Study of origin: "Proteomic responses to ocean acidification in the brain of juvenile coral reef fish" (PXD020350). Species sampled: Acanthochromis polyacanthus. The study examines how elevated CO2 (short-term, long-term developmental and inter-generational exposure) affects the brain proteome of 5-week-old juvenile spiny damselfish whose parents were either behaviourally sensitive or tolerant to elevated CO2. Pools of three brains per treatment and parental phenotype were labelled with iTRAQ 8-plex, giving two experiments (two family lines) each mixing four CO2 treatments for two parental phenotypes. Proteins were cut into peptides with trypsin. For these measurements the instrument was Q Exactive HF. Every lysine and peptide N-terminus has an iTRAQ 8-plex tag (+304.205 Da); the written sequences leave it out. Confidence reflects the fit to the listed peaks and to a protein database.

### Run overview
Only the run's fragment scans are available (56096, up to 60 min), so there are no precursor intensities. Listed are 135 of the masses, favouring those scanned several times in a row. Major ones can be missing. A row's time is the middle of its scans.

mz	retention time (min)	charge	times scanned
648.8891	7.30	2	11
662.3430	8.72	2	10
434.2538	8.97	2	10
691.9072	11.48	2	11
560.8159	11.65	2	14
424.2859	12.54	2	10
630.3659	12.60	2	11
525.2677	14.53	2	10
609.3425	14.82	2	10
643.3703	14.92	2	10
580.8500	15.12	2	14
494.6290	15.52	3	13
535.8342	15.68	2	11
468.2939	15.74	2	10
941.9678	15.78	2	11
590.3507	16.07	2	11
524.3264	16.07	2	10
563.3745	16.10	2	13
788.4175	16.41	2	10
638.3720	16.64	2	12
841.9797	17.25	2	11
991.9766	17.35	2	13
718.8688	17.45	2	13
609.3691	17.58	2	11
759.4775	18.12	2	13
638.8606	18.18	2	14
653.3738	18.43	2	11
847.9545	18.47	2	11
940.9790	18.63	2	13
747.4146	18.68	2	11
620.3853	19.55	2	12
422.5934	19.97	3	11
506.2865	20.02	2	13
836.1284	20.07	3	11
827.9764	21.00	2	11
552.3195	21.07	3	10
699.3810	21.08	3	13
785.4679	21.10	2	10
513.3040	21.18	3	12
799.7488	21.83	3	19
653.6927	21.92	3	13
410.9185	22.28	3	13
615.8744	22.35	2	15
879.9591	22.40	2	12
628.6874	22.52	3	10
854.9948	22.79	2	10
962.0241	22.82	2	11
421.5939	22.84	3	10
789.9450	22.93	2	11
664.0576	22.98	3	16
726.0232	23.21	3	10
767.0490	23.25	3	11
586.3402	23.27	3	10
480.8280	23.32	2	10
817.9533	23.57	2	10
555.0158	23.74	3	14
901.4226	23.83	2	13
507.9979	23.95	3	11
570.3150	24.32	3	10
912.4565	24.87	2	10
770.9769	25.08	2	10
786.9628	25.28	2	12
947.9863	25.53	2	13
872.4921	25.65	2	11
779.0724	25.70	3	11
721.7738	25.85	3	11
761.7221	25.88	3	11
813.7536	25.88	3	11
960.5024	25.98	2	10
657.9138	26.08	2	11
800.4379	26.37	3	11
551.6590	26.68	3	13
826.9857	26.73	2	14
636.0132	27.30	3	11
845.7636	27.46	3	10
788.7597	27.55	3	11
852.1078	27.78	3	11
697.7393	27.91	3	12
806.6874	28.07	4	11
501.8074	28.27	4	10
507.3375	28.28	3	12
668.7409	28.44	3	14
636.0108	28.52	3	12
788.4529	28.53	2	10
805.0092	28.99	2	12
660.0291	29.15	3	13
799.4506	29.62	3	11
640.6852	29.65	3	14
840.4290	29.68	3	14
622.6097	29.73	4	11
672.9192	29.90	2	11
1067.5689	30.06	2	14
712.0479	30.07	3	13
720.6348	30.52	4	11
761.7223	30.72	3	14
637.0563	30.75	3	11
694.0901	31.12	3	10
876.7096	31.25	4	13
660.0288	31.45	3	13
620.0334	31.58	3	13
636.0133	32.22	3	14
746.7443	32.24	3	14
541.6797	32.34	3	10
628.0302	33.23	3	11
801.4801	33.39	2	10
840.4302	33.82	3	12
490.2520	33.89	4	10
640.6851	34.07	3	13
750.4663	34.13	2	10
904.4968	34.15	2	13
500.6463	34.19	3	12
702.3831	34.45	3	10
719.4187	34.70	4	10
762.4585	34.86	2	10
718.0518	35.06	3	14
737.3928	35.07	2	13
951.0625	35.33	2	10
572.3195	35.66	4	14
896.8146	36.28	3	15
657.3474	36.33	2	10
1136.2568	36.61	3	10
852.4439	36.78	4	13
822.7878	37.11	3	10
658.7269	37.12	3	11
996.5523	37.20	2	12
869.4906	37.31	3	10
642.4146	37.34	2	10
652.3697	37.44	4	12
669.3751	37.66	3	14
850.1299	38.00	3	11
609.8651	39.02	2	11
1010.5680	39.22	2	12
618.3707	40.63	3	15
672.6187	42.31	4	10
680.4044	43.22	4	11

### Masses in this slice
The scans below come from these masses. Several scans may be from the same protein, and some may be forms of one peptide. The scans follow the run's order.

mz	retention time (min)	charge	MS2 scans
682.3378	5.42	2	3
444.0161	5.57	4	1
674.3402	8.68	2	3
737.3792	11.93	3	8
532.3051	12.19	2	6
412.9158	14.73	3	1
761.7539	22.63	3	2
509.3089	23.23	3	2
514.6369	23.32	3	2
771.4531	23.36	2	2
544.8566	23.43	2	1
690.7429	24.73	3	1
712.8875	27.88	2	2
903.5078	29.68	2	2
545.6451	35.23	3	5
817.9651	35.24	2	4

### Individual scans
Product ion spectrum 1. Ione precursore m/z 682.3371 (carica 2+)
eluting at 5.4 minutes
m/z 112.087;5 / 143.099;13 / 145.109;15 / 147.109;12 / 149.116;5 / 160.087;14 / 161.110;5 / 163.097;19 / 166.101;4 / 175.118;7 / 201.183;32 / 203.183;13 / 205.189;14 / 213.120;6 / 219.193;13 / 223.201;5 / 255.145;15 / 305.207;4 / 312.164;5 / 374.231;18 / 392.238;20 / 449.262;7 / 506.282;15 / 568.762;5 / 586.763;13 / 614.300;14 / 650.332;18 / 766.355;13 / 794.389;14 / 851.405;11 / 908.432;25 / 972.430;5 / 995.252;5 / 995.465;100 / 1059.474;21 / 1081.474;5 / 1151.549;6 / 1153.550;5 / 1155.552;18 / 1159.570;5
Marked peaks: 175.118 -> y(1); 614.300 -> y(8); 972.430 -> y(12); 392.238 -> b(1); 449.262 -> b(2); 506.282 -> b(3); 255.145 -> y(2)-NH3; 312.164 -> y(3)-NH3; 794.389 -> y(10)-CH4SO; 851.405 -> y(11)-CH4SO; 908.432 -> y(12)-CH4SO; 650.332 -> parent-CH4SO^2; 112.087 -> immonium R-NH3
Candidate: SGGPM(ox)GGGGGGPR - 0.90
Source protein: Serine/arginine-rich splicing factor 9 (A0A3Q1GDV9)

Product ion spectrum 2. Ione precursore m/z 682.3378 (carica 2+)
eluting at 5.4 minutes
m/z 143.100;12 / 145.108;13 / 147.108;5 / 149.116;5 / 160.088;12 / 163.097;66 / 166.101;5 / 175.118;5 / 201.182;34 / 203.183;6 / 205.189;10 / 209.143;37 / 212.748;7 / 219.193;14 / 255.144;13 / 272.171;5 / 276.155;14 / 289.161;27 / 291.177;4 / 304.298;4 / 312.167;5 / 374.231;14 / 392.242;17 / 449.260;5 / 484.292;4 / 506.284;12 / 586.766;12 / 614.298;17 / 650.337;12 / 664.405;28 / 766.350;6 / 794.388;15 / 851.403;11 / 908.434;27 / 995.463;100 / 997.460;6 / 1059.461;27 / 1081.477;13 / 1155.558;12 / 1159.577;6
Same precursor as scan 1 and at about the same time. The peaks in common include scan 1's b(1), b(2), b(3), y(1) and y(8).
Marked peaks: 175.118 -> y(1); 272.171 -> y(2); 614.298 -> y(8); 392.242 -> b(1); 449.260 -> b(2); 506.284 -> b(3); 255.144 -> y(2)-NH3; 312.167 -> y(3)-NH3; 794.388 -> y(10)-CH4SO; 851.403 -> y(11)-CH4SO; 908.434 -> y(12)-CH4SO; 650.337 -> parent-CH4SO^2
Candidate: SGGPM(ox)GGGGGGPR - 0.90
Source protein: Serine/arginine-rich splicing factor 9 (A0A3Q1GDV9)

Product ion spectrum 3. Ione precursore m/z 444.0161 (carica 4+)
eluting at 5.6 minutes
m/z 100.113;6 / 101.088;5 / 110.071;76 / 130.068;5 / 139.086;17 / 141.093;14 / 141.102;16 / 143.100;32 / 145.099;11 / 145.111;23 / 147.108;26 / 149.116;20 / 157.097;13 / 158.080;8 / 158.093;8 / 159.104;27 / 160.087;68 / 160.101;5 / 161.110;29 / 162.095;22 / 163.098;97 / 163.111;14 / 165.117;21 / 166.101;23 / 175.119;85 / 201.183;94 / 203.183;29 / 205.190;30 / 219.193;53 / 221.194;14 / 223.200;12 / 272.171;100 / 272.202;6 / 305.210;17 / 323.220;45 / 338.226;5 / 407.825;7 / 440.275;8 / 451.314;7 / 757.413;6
Marked peaks: -
Candidate: unassigned

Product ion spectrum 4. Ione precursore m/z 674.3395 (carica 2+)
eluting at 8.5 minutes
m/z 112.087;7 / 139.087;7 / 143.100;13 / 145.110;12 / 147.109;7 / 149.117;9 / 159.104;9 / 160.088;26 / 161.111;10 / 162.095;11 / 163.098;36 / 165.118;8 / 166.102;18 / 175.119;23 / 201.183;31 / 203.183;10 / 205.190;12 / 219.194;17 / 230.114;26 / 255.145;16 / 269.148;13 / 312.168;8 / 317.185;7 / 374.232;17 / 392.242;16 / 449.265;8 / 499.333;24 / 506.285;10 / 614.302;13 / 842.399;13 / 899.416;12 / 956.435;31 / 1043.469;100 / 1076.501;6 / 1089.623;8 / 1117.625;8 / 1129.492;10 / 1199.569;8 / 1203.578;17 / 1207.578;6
Compared with scan 1, this peptide measures about 16.00 Da lighter. Shared peaks include that scan's b(1), b(2), b(3), y(1) and y(8). Moved by the same mass: scan 1's y(12) to 956.435.
Marked peaks: 175.119 -> y(1); 614.302 -> y(8); 842.399 -> y(10); 899.416 -> y(11); 956.435 -> y(12); 392.242 -> b(1); 449.265 -> b(2); 506.285 -> b(3); 1076.501 -> b(11); 255.145 -> y(2)-NH3; 312.168 -> y(3)-NH3; 112.087 -> immonium R-NH3
Candidate: SGGPMGGGGGGPR - 0.99
Source protein: Serine/arginine-rich splicing factor 9 (A0A3Q1GDV9)

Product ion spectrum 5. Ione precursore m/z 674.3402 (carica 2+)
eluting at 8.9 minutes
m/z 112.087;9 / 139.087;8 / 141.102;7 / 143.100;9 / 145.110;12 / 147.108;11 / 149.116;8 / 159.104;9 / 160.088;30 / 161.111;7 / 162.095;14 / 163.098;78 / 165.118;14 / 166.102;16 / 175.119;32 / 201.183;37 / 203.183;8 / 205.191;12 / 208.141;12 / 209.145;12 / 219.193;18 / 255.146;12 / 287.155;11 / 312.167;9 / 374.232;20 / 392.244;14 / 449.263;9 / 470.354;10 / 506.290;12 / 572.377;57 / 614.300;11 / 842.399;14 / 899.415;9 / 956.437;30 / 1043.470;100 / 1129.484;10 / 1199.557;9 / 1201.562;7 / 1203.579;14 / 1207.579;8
Same precursor as scan 4 and at about the same time. Recurring here: scan 4's b(1), b(2), b(3), y(1), y(8), y(10), y(11) and y(12).
Marked peaks: 175.119 -> y(1); 614.300 -> y(8); 842.399 -> y(10); 899.415 -> y(11); 956.437 -> y(12); 392.244 -> b(1); 449.263 -> b(2); 506.290 -> b(3); 255.146 -> y(2)-NH3; 312.167 -> y(3)-NH3; 112.087 -> immonium R-NH3
Candidate: SGGPMGGGGGGPR - 0.90
Source protein: Serine/arginine-rich splicing factor 9 (A0A3Q1GDV9)

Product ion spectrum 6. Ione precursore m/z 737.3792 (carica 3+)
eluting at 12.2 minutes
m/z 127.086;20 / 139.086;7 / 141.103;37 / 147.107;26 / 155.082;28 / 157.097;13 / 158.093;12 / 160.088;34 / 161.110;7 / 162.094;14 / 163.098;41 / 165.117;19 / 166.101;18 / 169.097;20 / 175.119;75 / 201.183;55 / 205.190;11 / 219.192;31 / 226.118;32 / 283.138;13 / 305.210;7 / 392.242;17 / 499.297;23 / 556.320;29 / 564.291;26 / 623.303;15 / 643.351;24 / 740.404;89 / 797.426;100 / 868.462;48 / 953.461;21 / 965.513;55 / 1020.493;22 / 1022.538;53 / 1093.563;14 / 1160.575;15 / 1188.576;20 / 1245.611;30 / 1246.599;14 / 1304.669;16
Marked peaks: -
Candidate: none found

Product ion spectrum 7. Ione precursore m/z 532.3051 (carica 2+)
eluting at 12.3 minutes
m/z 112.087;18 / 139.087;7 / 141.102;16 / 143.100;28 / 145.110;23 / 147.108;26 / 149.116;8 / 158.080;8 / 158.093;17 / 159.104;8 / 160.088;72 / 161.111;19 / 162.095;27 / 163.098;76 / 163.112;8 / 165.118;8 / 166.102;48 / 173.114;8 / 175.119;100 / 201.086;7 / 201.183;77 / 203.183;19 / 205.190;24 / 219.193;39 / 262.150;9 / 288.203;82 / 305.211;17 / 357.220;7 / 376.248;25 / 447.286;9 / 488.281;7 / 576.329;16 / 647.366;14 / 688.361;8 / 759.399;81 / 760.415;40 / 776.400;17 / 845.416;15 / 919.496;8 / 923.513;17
Marked peaks: 175.119 -> y(1); 288.203 -> y(2); 488.281 -> y(4); 688.361 -> y(6); 376.248 -> b(1); 447.286 -> b(2); 576.329 -> b(3); 647.366 -> b(4); 776.400 -> b(5); 158.093 -> y(1)-NH3; 112.087 -> immonium R-NH3; 305.211 -> whole tag
Candidate: AAEAELR - 0.99
Source protein: Clathrin light chain (A0A3Q1F6X2)

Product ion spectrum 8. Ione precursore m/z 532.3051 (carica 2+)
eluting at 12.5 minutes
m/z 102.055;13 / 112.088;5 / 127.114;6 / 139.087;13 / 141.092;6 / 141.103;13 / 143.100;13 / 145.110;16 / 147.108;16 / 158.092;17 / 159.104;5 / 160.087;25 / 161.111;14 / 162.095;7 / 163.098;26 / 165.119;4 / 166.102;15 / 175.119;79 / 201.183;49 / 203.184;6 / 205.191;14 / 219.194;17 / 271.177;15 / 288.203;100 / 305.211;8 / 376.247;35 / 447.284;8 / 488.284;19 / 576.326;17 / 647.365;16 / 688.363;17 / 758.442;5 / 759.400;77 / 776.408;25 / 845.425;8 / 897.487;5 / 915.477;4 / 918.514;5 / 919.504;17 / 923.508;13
Same precursor as scan 7 and at about the same time. Recurring here: that scan's b(2), b(3), b(4), b(5), y(1), y(2), y(4) and y(6).
Marked peaks: 175.119 -> y(1); 288.203 -> y(2); 488.284 -> y(4); 688.363 -> y(6); 376.247 -> b(1); 447.284 -> b(2); 576.326 -> b(3); 647.365 -> b(4); 776.408 -> b(5); 158.092 -> y(1)-NH3; 271.177 -> y(2)-NH3; 102.055 -> immonium E; 112.088 -> immonium R-NH3; 305.211 -> whole tag
Candidate: AAEAELR - 0.99
Source protein: Clathrin light chain (A0A3Q1F6X2)

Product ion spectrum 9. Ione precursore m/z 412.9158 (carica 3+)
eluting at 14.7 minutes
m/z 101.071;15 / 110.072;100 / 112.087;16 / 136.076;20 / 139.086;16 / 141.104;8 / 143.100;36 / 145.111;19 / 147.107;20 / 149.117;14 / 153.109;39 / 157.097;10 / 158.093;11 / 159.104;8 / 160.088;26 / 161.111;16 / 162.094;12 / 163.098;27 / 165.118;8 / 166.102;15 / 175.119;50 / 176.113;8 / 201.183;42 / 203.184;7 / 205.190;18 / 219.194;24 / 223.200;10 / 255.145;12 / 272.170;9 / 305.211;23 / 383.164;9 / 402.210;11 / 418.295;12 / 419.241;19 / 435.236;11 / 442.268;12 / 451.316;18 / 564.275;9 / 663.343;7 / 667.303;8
Marked peaks: 175.119 -> y(1); 272.170 -> y(2); 435.236 -> y(3); 564.275 -> y(4); 663.343 -> y(5); 418.295 -> b(1); 158.093 -> y(1)-NH3; 255.145 -> y(2)-NH3; 112.087 -> immonium R-NH3; 136.076 -> immonium Y; 305.211 -> whole tag
Candidate: LRVEYPR - 0.99
Source protein: Serine/arginine-rich splicing factor 9 (A0A3Q1GDV9)

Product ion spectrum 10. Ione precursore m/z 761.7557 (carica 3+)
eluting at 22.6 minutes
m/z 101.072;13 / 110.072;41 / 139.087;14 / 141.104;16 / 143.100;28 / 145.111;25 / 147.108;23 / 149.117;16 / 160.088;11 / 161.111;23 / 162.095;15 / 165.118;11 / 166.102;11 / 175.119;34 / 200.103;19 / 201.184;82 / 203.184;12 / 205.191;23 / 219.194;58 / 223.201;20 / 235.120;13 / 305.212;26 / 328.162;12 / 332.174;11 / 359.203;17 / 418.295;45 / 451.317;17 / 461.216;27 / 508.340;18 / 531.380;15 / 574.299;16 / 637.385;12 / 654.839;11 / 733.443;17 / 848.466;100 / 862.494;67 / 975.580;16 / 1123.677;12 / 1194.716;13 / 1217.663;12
Marked peaks: 451.317 -> y(1); 508.340 -> y(2); 637.385 -> y(3); 862.494 -> y(5); 975.580 -> y(6); 418.295 -> b(1); 531.380 -> b(2); 733.443 -> b(4); 848.466 -> b(5); 654.839 -> b(9)^2; 332.174 -> internal PPH; 461.216 -> internal PPHE; 574.299 -> internal PPHEL; 101.072 -> immonium Q; 110.072 -> immonium H; 305.212 -> whole tag
Candidate: LLSDDPPHELPQEGK - 0.99
Source protein: Phosphodiesterase (A0A3Q1FYQ5)

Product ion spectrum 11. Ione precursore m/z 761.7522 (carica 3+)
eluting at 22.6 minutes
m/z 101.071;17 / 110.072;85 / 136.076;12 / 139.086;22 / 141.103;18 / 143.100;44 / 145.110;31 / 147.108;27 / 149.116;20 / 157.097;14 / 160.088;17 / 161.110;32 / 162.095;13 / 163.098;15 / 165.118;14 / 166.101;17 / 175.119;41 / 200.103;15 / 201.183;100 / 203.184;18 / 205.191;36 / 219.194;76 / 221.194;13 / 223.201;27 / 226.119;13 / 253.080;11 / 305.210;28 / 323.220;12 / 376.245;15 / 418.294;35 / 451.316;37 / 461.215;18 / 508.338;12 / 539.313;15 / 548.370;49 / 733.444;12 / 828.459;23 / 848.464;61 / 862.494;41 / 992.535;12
The same precursor as scan 10 and at about the same time. Recurring here: scan 10's b(1), b(4), b(5), y(1), y(2) and y(5).
Marked peaks: 451.316 -> y(1); 508.338 -> y(2); 862.494 -> y(5); 418.294 -> b(1); 733.444 -> b(4); 848.464 -> b(5); 461.215 -> internal PPHE; 101.071 -> immonium Q; 110.072 -> immonium H; 305.210 -> whole tag
Candidate: LLSDDPPHELPQEGK - 0.90
Source protein: Phosphodiesterase (A0A3Q1FYQ5)

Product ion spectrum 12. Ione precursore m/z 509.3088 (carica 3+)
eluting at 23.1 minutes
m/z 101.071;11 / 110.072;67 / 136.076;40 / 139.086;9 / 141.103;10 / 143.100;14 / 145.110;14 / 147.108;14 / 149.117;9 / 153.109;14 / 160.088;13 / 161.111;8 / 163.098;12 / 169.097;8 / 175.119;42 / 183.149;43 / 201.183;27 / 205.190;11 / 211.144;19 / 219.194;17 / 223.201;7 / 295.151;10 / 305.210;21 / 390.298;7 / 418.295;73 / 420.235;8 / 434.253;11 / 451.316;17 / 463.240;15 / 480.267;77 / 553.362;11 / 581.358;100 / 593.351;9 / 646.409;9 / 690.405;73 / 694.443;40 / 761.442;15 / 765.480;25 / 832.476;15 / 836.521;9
Marked peaks: 175.119 -> y(1); 480.267 -> y(4); 593.351 -> y(5); 690.405 -> y(6); 761.442 -> y(7); 832.476 -> y(8); 418.295 -> b(1); 581.358 -> b(2); 694.443 -> b(3); 765.480 -> b(4); 836.521 -> b(5); 295.151 -> y(2)-NH3; 463.240 -> y(4)-NH3; 390.298 -> a(1); 553.362 -> a(2); 141.103 -> internal AP-CO; 169.097 -> internal AP; 183.149 -> internal PL-CO; 211.144 -> internal PL; 110.072 -> immonium H; 136.076 -> immonium Y; 305.210 -> whole tag
Candidate: IYIAAPLPAHR - 0.99
Source protein: Phosphodiesterase (A0A3Q1FYQ5)

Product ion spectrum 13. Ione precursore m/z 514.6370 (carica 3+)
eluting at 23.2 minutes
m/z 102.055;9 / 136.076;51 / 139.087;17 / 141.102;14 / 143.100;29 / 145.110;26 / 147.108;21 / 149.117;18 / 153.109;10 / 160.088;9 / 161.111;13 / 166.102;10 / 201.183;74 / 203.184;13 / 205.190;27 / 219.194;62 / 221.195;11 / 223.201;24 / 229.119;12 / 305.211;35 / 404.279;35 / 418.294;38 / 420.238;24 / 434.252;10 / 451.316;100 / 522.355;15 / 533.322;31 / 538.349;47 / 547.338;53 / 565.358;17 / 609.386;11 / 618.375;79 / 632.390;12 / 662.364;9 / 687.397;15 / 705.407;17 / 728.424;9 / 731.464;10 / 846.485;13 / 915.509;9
Marked peaks: 451.316 -> y(1); 538.349 -> y(2); 609.386 -> y(3); 418.294 -> b(1); 547.338 -> b(2); 618.375 -> b(3); 731.464 -> b(4); 846.485 -> b(5); 915.509 -> b(6)-H2O; 102.055 -> immonium E; 305.211 -> whole tag
Candidate: LEALDSASK - 0.99
Source protein: Clathrin light chain (A0A3Q1F6X2)

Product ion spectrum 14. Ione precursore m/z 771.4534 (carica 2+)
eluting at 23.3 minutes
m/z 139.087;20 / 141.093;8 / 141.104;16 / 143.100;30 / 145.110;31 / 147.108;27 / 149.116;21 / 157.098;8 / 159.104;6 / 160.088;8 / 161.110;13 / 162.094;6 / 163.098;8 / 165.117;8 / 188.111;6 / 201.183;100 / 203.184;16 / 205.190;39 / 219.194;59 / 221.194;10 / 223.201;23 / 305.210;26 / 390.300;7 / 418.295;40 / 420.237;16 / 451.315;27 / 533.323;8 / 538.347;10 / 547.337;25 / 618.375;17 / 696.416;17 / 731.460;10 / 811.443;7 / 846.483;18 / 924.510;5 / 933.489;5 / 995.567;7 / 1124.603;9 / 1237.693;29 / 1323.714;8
The same neutral mass as scan 13, in a different charge state and at about the same time. Shared peaks include that scan's b(1), b(2), b(3), b(4), b(5), y(1) and y(2).
Marked peaks: 451.315 -> y(1); 538.347 -> y(2); 696.416 -> y(4); 811.443 -> y(5); 995.567 -> y(7); 1124.603 -> y(8); 418.295 -> b(1); 547.337 -> b(2); 618.375 -> b(3); 731.460 -> b(4); 846.483 -> b(5); 390.300 -> a(1); 305.210 -> whole tag
Candidate: LEALDSASK - 0.99
Source protein: Clathrin light chain (A0A3Q1F6X2)

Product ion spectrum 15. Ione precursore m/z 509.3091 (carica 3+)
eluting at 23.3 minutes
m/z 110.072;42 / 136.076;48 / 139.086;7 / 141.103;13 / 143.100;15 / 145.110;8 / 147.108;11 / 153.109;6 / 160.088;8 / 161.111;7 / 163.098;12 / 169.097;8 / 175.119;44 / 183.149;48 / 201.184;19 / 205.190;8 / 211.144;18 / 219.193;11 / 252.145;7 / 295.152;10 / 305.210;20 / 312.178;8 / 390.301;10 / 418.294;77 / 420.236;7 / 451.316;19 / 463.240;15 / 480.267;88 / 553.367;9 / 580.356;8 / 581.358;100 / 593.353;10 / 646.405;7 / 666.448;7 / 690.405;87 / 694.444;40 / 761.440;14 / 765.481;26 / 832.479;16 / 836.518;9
The same precursor as scan 12 and at about the same time. The peaks in common include that scan's b(4), b(5), y(1), y(4), y(5), y(6), y(7) and y(8).
Marked peaks: 175.119 -> y(1); 312.178 -> y(2); 480.267 -> y(4); 593.353 -> y(5); 690.405 -> y(6); 761.440 -> y(7); 832.479 -> y(8); 418.294 -> b(1); 581.358 -> b(2); 694.444 -> b(3); 765.481 -> b(4); 836.518 -> b(5); 295.152 -> y(2)-NH3; 463.240 -> y(4)-NH3; 390.301 -> a(1); 553.367 -> a(2); 666.448 -> a(3); 141.103 -> internal AP-CO; 169.097 -> internal AP; 183.149 -> internal PL-CO; 211.144 -> internal PL; 110.072 -> immonium H; 136.076 -> immonium Y; 305.210 -> whole tag
Candidate: IYIAAPLPAHR - 0.99
Source protein: Phosphodiesterase (A0A3Q1FYQ5)

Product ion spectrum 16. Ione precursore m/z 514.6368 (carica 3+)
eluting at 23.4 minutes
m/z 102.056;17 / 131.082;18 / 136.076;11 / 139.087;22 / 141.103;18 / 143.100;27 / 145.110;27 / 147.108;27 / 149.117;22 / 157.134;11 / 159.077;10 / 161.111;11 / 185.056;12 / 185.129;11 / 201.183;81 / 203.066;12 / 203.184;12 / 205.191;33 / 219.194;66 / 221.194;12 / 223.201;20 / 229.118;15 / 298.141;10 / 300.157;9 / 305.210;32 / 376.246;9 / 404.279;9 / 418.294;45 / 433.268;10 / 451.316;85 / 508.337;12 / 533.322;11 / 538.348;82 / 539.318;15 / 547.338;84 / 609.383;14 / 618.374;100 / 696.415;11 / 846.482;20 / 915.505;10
The same precursor as scan 13 and at about the same time. The peaks in common include scan 13's b(1), b(2), b(3), b(5), y(1), y(2) and y(3).
Marked peaks: 451.316 -> y(1); 538.348 -> y(2); 609.383 -> y(3); 696.415 -> y(4); 418.294 -> b(1); 547.338 -> b(2); 618.374 -> b(3); 846.482 -> b(5); 915.505 -> b(6)-H2O; 131.082 -> internal SA-CO; 157.134 -> internal AL-CO; 159.077 -> internal SA; 185.056 -> internal DS-H2O; 185.129 -> internal AL; 203.066 -> internal DS; 229.118 -> internal LD; 102.056 -> immonium E; 305.210 -> whole tag
Candidate: LEALDSASK - 0.99
Source protein: Clathrin light chain (A0A3Q1F6X2)

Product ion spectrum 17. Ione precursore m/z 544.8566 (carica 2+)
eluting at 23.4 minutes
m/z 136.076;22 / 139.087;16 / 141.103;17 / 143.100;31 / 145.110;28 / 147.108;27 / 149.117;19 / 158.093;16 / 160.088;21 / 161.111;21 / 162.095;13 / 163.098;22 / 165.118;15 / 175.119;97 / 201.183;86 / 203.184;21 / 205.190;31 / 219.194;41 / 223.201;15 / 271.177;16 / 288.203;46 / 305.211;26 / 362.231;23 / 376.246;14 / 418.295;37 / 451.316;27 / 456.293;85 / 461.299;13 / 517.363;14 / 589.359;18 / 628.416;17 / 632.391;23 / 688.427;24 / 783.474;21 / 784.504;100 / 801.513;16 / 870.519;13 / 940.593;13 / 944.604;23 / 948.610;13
Marked peaks: 175.119 -> y(1); 288.203 -> y(2); 628.416 -> y(6); 362.231 -> b(1); 461.299 -> b(2); 589.359 -> b(4); 688.427 -> b(5); 801.513 -> b(6); 158.093 -> y(1)-NH3; 271.177 -> y(2)-NH3; 305.211 -> whole tag
Candidate: GVAGVLLR - 0.99
Source protein: Histidine N-acetyltransferase (A0A3Q1GDV6)

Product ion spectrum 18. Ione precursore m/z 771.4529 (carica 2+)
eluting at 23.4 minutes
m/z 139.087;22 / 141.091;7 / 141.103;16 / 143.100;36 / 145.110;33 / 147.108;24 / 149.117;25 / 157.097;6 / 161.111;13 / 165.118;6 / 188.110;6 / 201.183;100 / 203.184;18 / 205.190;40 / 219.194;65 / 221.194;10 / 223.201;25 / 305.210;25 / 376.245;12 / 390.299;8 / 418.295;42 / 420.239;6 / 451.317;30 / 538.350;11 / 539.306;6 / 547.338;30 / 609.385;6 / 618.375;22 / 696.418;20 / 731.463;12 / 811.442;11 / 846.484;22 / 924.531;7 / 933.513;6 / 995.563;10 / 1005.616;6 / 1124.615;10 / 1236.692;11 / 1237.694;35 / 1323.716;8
Same precursor as scan 14 and at about the same time. Shared peaks include scan 14's b(4), b(5), y(1), y(2), y(4), y(5), y(7) and y(8).
Marked peaks: 451.317 -> y(1); 538.350 -> y(2); 609.385 -> y(3); 696.418 -> y(4); 811.442 -> y(5); 924.531 -> y(6); 995.563 -> y(7); 1124.615 -> y(8); 418.295 -> b(1); 547.338 -> b(2); 618.375 -> b(3); 731.463 -> b(4); 846.484 -> b(5); 933.513 -> b(6); 390.299 -> a(1); 305.210 -> whole tag
Candidate: LEALDSASK - 0.99
Source protein: Clathrin light chain (A0A3Q1F6X2)

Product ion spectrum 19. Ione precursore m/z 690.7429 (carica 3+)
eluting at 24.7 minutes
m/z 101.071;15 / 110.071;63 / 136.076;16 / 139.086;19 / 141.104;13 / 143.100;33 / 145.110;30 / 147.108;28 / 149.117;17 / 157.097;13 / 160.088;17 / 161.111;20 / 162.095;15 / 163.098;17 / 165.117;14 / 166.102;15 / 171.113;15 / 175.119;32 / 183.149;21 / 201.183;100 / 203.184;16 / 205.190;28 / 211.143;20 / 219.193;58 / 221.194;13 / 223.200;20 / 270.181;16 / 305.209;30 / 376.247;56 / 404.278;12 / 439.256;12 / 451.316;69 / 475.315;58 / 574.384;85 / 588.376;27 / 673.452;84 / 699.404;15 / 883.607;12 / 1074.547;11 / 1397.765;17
Marked peaks: 451.316 -> y(1); 588.376 -> y(2); 1074.547 -> y(6); 1397.765 -> y(9); 376.247 -> b(1); 475.315 -> b(2); 574.384 -> b(3); 673.452 -> b(4); 699.404 -> y(3)-NH3; 183.149 -> internal PI-CO; 211.143 -> internal PI; 439.256 -> internal PILD; 101.071 -> immonium Q; 110.071 -> immonium H; 305.209 -> whole tag
Candidate: AVVVPILDQDQHK - 0.99
Source protein: Phosphodiesterase (A0A3Q1FYQ5)

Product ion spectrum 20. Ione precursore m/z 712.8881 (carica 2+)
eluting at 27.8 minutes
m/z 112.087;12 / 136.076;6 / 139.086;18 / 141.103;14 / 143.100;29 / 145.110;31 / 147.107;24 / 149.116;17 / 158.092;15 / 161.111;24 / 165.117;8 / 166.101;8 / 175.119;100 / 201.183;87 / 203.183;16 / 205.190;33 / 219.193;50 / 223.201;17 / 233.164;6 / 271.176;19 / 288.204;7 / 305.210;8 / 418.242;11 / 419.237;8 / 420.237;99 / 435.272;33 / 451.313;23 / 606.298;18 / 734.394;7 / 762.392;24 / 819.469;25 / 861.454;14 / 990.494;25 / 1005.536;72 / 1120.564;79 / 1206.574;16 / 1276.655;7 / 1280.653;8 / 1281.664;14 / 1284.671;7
Marked peaks: 175.119 -> y(1); 288.204 -> y(2); 435.272 -> y(3); 819.469 -> y(7); 1005.536 -> y(9); 420.237 -> b(1); 606.298 -> b(3); 762.392 -> b(5); 861.454 -> b(6); 990.494 -> b(7); 158.092 -> y(1)-NH3; 271.176 -> y(2)-NH3; 418.242 -> y(3)-NH3; 734.394 -> a(5); 112.087 -> immonium R-NH3; 305.210 -> whole tag
Candidate: DGEGVVEFLR - 0.99
Source protein: Serine/arginine-rich splicing factor 9 (A0A3Q1GDV9)

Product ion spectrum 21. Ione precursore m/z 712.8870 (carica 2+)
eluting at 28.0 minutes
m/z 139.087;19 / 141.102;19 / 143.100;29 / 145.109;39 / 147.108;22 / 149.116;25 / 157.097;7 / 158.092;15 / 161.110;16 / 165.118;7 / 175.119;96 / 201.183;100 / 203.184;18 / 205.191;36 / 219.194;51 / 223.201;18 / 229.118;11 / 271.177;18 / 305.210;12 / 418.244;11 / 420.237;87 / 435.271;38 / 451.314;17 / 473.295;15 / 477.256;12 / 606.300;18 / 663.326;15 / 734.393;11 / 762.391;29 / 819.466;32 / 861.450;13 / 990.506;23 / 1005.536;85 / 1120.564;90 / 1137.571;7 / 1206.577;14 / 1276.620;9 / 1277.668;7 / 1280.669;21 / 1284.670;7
Same precursor as scan 20 and at about the same time. Recurring here: scan 20's b(3), b(5), b(6), b(7), y(1), y(3), y(7) and y(9).
Marked peaks: 175.119 -> y(1); 435.271 -> y(3); 819.466 -> y(7); 1005.536 -> y(9); 420.237 -> b(1); 477.256 -> b(2); 606.300 -> b(3); 663.326 -> b(4); 762.391 -> b(5); 861.450 -> b(6); 990.506 -> b(7); 1137.571 -> b(8); 158.092 -> y(1)-NH3; 271.177 -> y(2)-NH3; 418.244 -> y(3)-NH3; 734.393 -> a(5); 157.097 -> internal GV; 229.118 -> internal VE; 305.210 -> whole tag
Candidate: DGEGVVEFLR - 0.99
Source protein: Serine/arginine-rich splicing factor 9 (A0A3Q1GDV9)

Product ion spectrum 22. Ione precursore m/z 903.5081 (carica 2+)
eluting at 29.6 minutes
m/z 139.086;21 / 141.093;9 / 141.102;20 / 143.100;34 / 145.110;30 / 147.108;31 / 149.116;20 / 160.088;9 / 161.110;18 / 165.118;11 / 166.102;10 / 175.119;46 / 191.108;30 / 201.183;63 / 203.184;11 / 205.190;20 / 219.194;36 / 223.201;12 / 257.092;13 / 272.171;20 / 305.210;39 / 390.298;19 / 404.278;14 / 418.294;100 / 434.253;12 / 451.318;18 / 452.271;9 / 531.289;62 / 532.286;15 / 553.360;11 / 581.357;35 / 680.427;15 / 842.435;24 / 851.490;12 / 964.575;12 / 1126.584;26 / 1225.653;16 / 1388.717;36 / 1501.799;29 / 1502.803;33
Marked peaks: 175.119 -> y(1); 531.289 -> y(4); 842.435 -> y(7); 1126.584 -> y(10); 1225.653 -> y(11); 1388.717 -> y(12); 418.294 -> b(1); 581.357 -> b(2); 680.427 -> b(3); 851.490 -> b(5); 964.575 -> b(6); 390.298 -> a(1); 553.360 -> a(2); 305.210 -> whole tag
Candidate: IYVGNLPVDVQER - 0.99
Source protein: Serine/arginine-rich splicing factor 9 (A0A3Q1GDV9)

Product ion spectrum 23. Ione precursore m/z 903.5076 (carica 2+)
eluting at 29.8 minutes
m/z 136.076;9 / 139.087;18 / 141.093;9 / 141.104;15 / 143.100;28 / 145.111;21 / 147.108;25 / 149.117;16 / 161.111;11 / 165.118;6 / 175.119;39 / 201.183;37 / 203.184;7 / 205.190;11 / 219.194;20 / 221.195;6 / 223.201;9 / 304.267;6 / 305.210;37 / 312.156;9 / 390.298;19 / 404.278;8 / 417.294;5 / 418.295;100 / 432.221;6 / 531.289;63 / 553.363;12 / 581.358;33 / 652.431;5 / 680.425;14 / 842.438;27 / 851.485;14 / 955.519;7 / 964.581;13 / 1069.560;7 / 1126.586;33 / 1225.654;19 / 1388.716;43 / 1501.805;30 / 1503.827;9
The same precursor as scan 22 and at about the same time. Recurring here: scan 22's b(5), b(6), y(1), y(4), y(7), y(10), y(11) and y(12).
Marked peaks: 175.119 -> y(1); 432.221 -> y(3); 531.289 -> y(4); 842.438 -> y(7); 955.519 -> y(8); 1069.560 -> y(9); 1126.586 -> y(10); 1225.654 -> y(11); 1388.716 -> y(12); 418.295 -> b(1); 581.358 -> b(2); 680.425 -> b(3); 851.485 -> b(5); 964.581 -> b(6); 390.298 -> a(1); 553.363 -> a(2); 652.431 -> a(3); 312.156 -> internal PVD; 136.076 -> immonium Y; 305.210 -> whole tag
Candidate: IYVGNLPVDVQER - 0.99
Source protein: Serine/arginine-rich splicing factor 9 (A0A3Q1GDV9)

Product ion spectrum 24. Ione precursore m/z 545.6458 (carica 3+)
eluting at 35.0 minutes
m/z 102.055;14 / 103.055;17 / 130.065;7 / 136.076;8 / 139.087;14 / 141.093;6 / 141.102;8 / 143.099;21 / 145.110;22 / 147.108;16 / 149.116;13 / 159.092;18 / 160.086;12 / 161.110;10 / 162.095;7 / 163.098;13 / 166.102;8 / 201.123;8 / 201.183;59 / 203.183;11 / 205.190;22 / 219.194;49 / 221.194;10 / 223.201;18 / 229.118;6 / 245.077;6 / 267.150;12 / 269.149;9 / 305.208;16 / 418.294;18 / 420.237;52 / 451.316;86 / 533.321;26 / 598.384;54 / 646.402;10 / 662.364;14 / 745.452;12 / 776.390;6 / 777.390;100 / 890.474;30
Marked peaks: 451.316 -> y(1); 598.384 -> y(2); 745.452 -> y(3); 420.237 -> b(1); 533.321 -> b(2); 662.364 -> b(3); 777.390 -> b(4); 890.474 -> b(5); 201.123 -> internal DL-CO; 229.118 -> internal DL; 245.077 -> internal ED; 102.055 -> immonium E
Candidate: DIEDLFFK - 0.99
Source protein: Serine/arginine-rich splicing factor 9 (A0A3Q1GDV9)

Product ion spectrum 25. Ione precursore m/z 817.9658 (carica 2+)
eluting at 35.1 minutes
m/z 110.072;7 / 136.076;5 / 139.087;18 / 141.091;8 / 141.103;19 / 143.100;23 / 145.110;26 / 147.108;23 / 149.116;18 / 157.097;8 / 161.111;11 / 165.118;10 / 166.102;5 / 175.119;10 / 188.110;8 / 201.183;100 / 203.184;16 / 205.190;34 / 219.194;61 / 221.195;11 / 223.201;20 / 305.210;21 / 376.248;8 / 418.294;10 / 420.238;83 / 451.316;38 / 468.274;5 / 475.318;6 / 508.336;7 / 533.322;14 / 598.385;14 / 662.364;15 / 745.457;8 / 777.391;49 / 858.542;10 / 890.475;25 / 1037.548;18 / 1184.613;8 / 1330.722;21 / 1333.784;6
Same neutral mass as scan 24, at another charge and at about the same time. Recurring here: that scan's b(1), b(2), b(3), b(4), b(5), y(1), y(2) and y(3).
Marked peaks: 451.316 -> y(1); 598.385 -> y(2); 745.457 -> y(3); 858.542 -> y(4); 420.238 -> b(1); 533.322 -> b(2); 662.364 -> b(3); 777.391 -> b(4); 890.475 -> b(5); 1037.548 -> b(6); 1184.613 -> b(7); 305.210 -> whole tag
Candidate: DIEDLFFK - 0.99
Source protein: Serine/arginine-rich splicing factor 9 (A0A3Q1GDV9)

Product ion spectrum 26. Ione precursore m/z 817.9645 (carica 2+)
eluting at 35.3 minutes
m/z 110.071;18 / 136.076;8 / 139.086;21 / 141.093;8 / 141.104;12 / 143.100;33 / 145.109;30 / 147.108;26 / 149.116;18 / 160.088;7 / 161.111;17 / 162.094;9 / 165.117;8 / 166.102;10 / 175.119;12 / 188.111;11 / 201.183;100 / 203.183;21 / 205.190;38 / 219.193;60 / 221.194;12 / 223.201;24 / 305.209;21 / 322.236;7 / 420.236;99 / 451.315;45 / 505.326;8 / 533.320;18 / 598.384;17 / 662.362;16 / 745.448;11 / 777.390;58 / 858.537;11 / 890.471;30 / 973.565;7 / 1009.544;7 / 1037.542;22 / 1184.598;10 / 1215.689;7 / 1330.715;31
Same neutral mass as scan 24, at another charge and at about the same time. The peaks in common include scan 24's b(1), b(2), b(3), b(4), b(5), y(1), y(2) and y(3).
Marked peaks: 451.315 -> y(1); 598.384 -> y(2); 745.448 -> y(3); 858.537 -> y(4); 973.565 -> y(5); 1215.689 -> y(7); 420.236 -> b(1); 533.320 -> b(2); 662.362 -> b(3); 777.390 -> b(4); 890.471 -> b(5); 1037.542 -> b(6); 1184.598 -> b(7); 505.326 -> a(2); 1009.544 -> a(6); 305.209 -> whole tag
Candidate: DIEDLFFK - 0.99
Source protein: Serine/arginine-rich splicing factor 9 (A0A3Q1GDV9)

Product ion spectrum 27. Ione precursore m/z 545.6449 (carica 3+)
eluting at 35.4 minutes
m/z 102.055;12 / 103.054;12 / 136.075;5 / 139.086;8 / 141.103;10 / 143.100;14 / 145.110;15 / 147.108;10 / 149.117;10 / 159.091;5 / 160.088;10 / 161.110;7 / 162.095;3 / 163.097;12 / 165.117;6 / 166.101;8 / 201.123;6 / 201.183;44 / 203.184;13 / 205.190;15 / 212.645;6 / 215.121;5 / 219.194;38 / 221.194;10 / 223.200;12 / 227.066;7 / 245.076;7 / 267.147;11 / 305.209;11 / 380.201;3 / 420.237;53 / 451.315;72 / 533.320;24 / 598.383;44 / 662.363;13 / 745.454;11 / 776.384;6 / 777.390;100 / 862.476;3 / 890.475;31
The same neutral mass as scan 26, in a different charge state and at about the same time. Shared peaks include scan 26's b(1), b(2), b(3), b(4), b(5), y(1), y(2) and y(3).
Marked peaks: 451.315 -> y(1); 598.383 -> y(2); 745.454 -> y(3); 420.237 -> b(1); 533.320 -> b(2); 662.363 -> b(3); 777.390 -> b(4); 890.475 -> b(5); 862.476 -> a(5); 227.066 -> internal ED-H2O; 245.076 -> internal ED; 102.055 -> immonium E; 305.209 -> whole tag
Candidate: DIEDLFFK - 0.99
Source protein: Serine/arginine-rich splicing factor 9 (A0A3Q1GDV9)

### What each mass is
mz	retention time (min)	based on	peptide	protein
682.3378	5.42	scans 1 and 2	SGGPM(ox)GGGGGGPR	Serine/arginine-rich splicing factor 9 (A0A3Q1GDV9)
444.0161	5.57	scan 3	unlabelled	-
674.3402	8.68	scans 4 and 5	SGGPMGGGGGGPR	Serine/arginine-rich splicing factor 9 (A0A3Q1GDV9)
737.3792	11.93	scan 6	unlabelled	-
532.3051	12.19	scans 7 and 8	AAEAELR	Clathrin light chain (A0A3Q1F6X2)
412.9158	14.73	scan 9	LRVEYPR	Serine/arginine-rich splicing factor 9 (A0A3Q1GDV9)
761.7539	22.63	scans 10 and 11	LLSDDPPHELPQEGK	Phosphodiesterase (A0A3Q1FYQ5)
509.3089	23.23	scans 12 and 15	IYIAAPLPAHR	Phosphodiesterase (A0A3Q1FYQ5)
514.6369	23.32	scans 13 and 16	LEALDSASK	Clathrin light chain (A0A3Q1F6X2)
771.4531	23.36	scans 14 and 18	LEALDSASK	Clathrin light chain (A0A3Q1F6X2)
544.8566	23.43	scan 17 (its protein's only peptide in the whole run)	GVAGVLLR	Histidine N-acetyltransferase (A0A3Q1GDV6) (rests on one peptide)
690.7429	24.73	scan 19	AVVVPILDQDQHK	Phosphodiesterase (A0A3Q1FYQ5)
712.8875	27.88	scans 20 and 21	DGEGVVEFLR	Serine/arginine-rich splicing factor 9 (A0A3Q1GDV9)
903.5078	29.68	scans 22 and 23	IYVGNLPVDVQER	Serine/arginine-rich splicing factor 9 (A0A3Q1GDV9)
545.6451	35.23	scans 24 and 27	DIEDLFFK	Serine/arginine-rich splicing factor 9 (A0A3Q1GDV9)
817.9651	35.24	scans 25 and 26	DIEDLFFK	Serine/arginine-rich splicing factor 9 (A0A3Q1GDV9)

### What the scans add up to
- Scans 1, 2, 4, 5, 9, 20, 21, 22, 23, 24, 25, 26 and 27: 5 peptides of Serine/arginine-rich splicing factor 9 (A0A3Q1GDV9). These scans cover residues 6-26, 72-78, 84-96 and 142-151 of its 244 residues.
- Scans 7, 8, 13, 14, 16 and 18: 2 peptides of Clathrin light chain (A0A3Q1F6X2). These scans cover residues 106-121 of its 221 residues.
- Scans 10, 11, 12, 15 and 19: 3 peptides of Phosphodiesterase (A0A3Q1FYQ5). These scans cover residues 94-108, 135-145 and 147-159 of its 955 residues.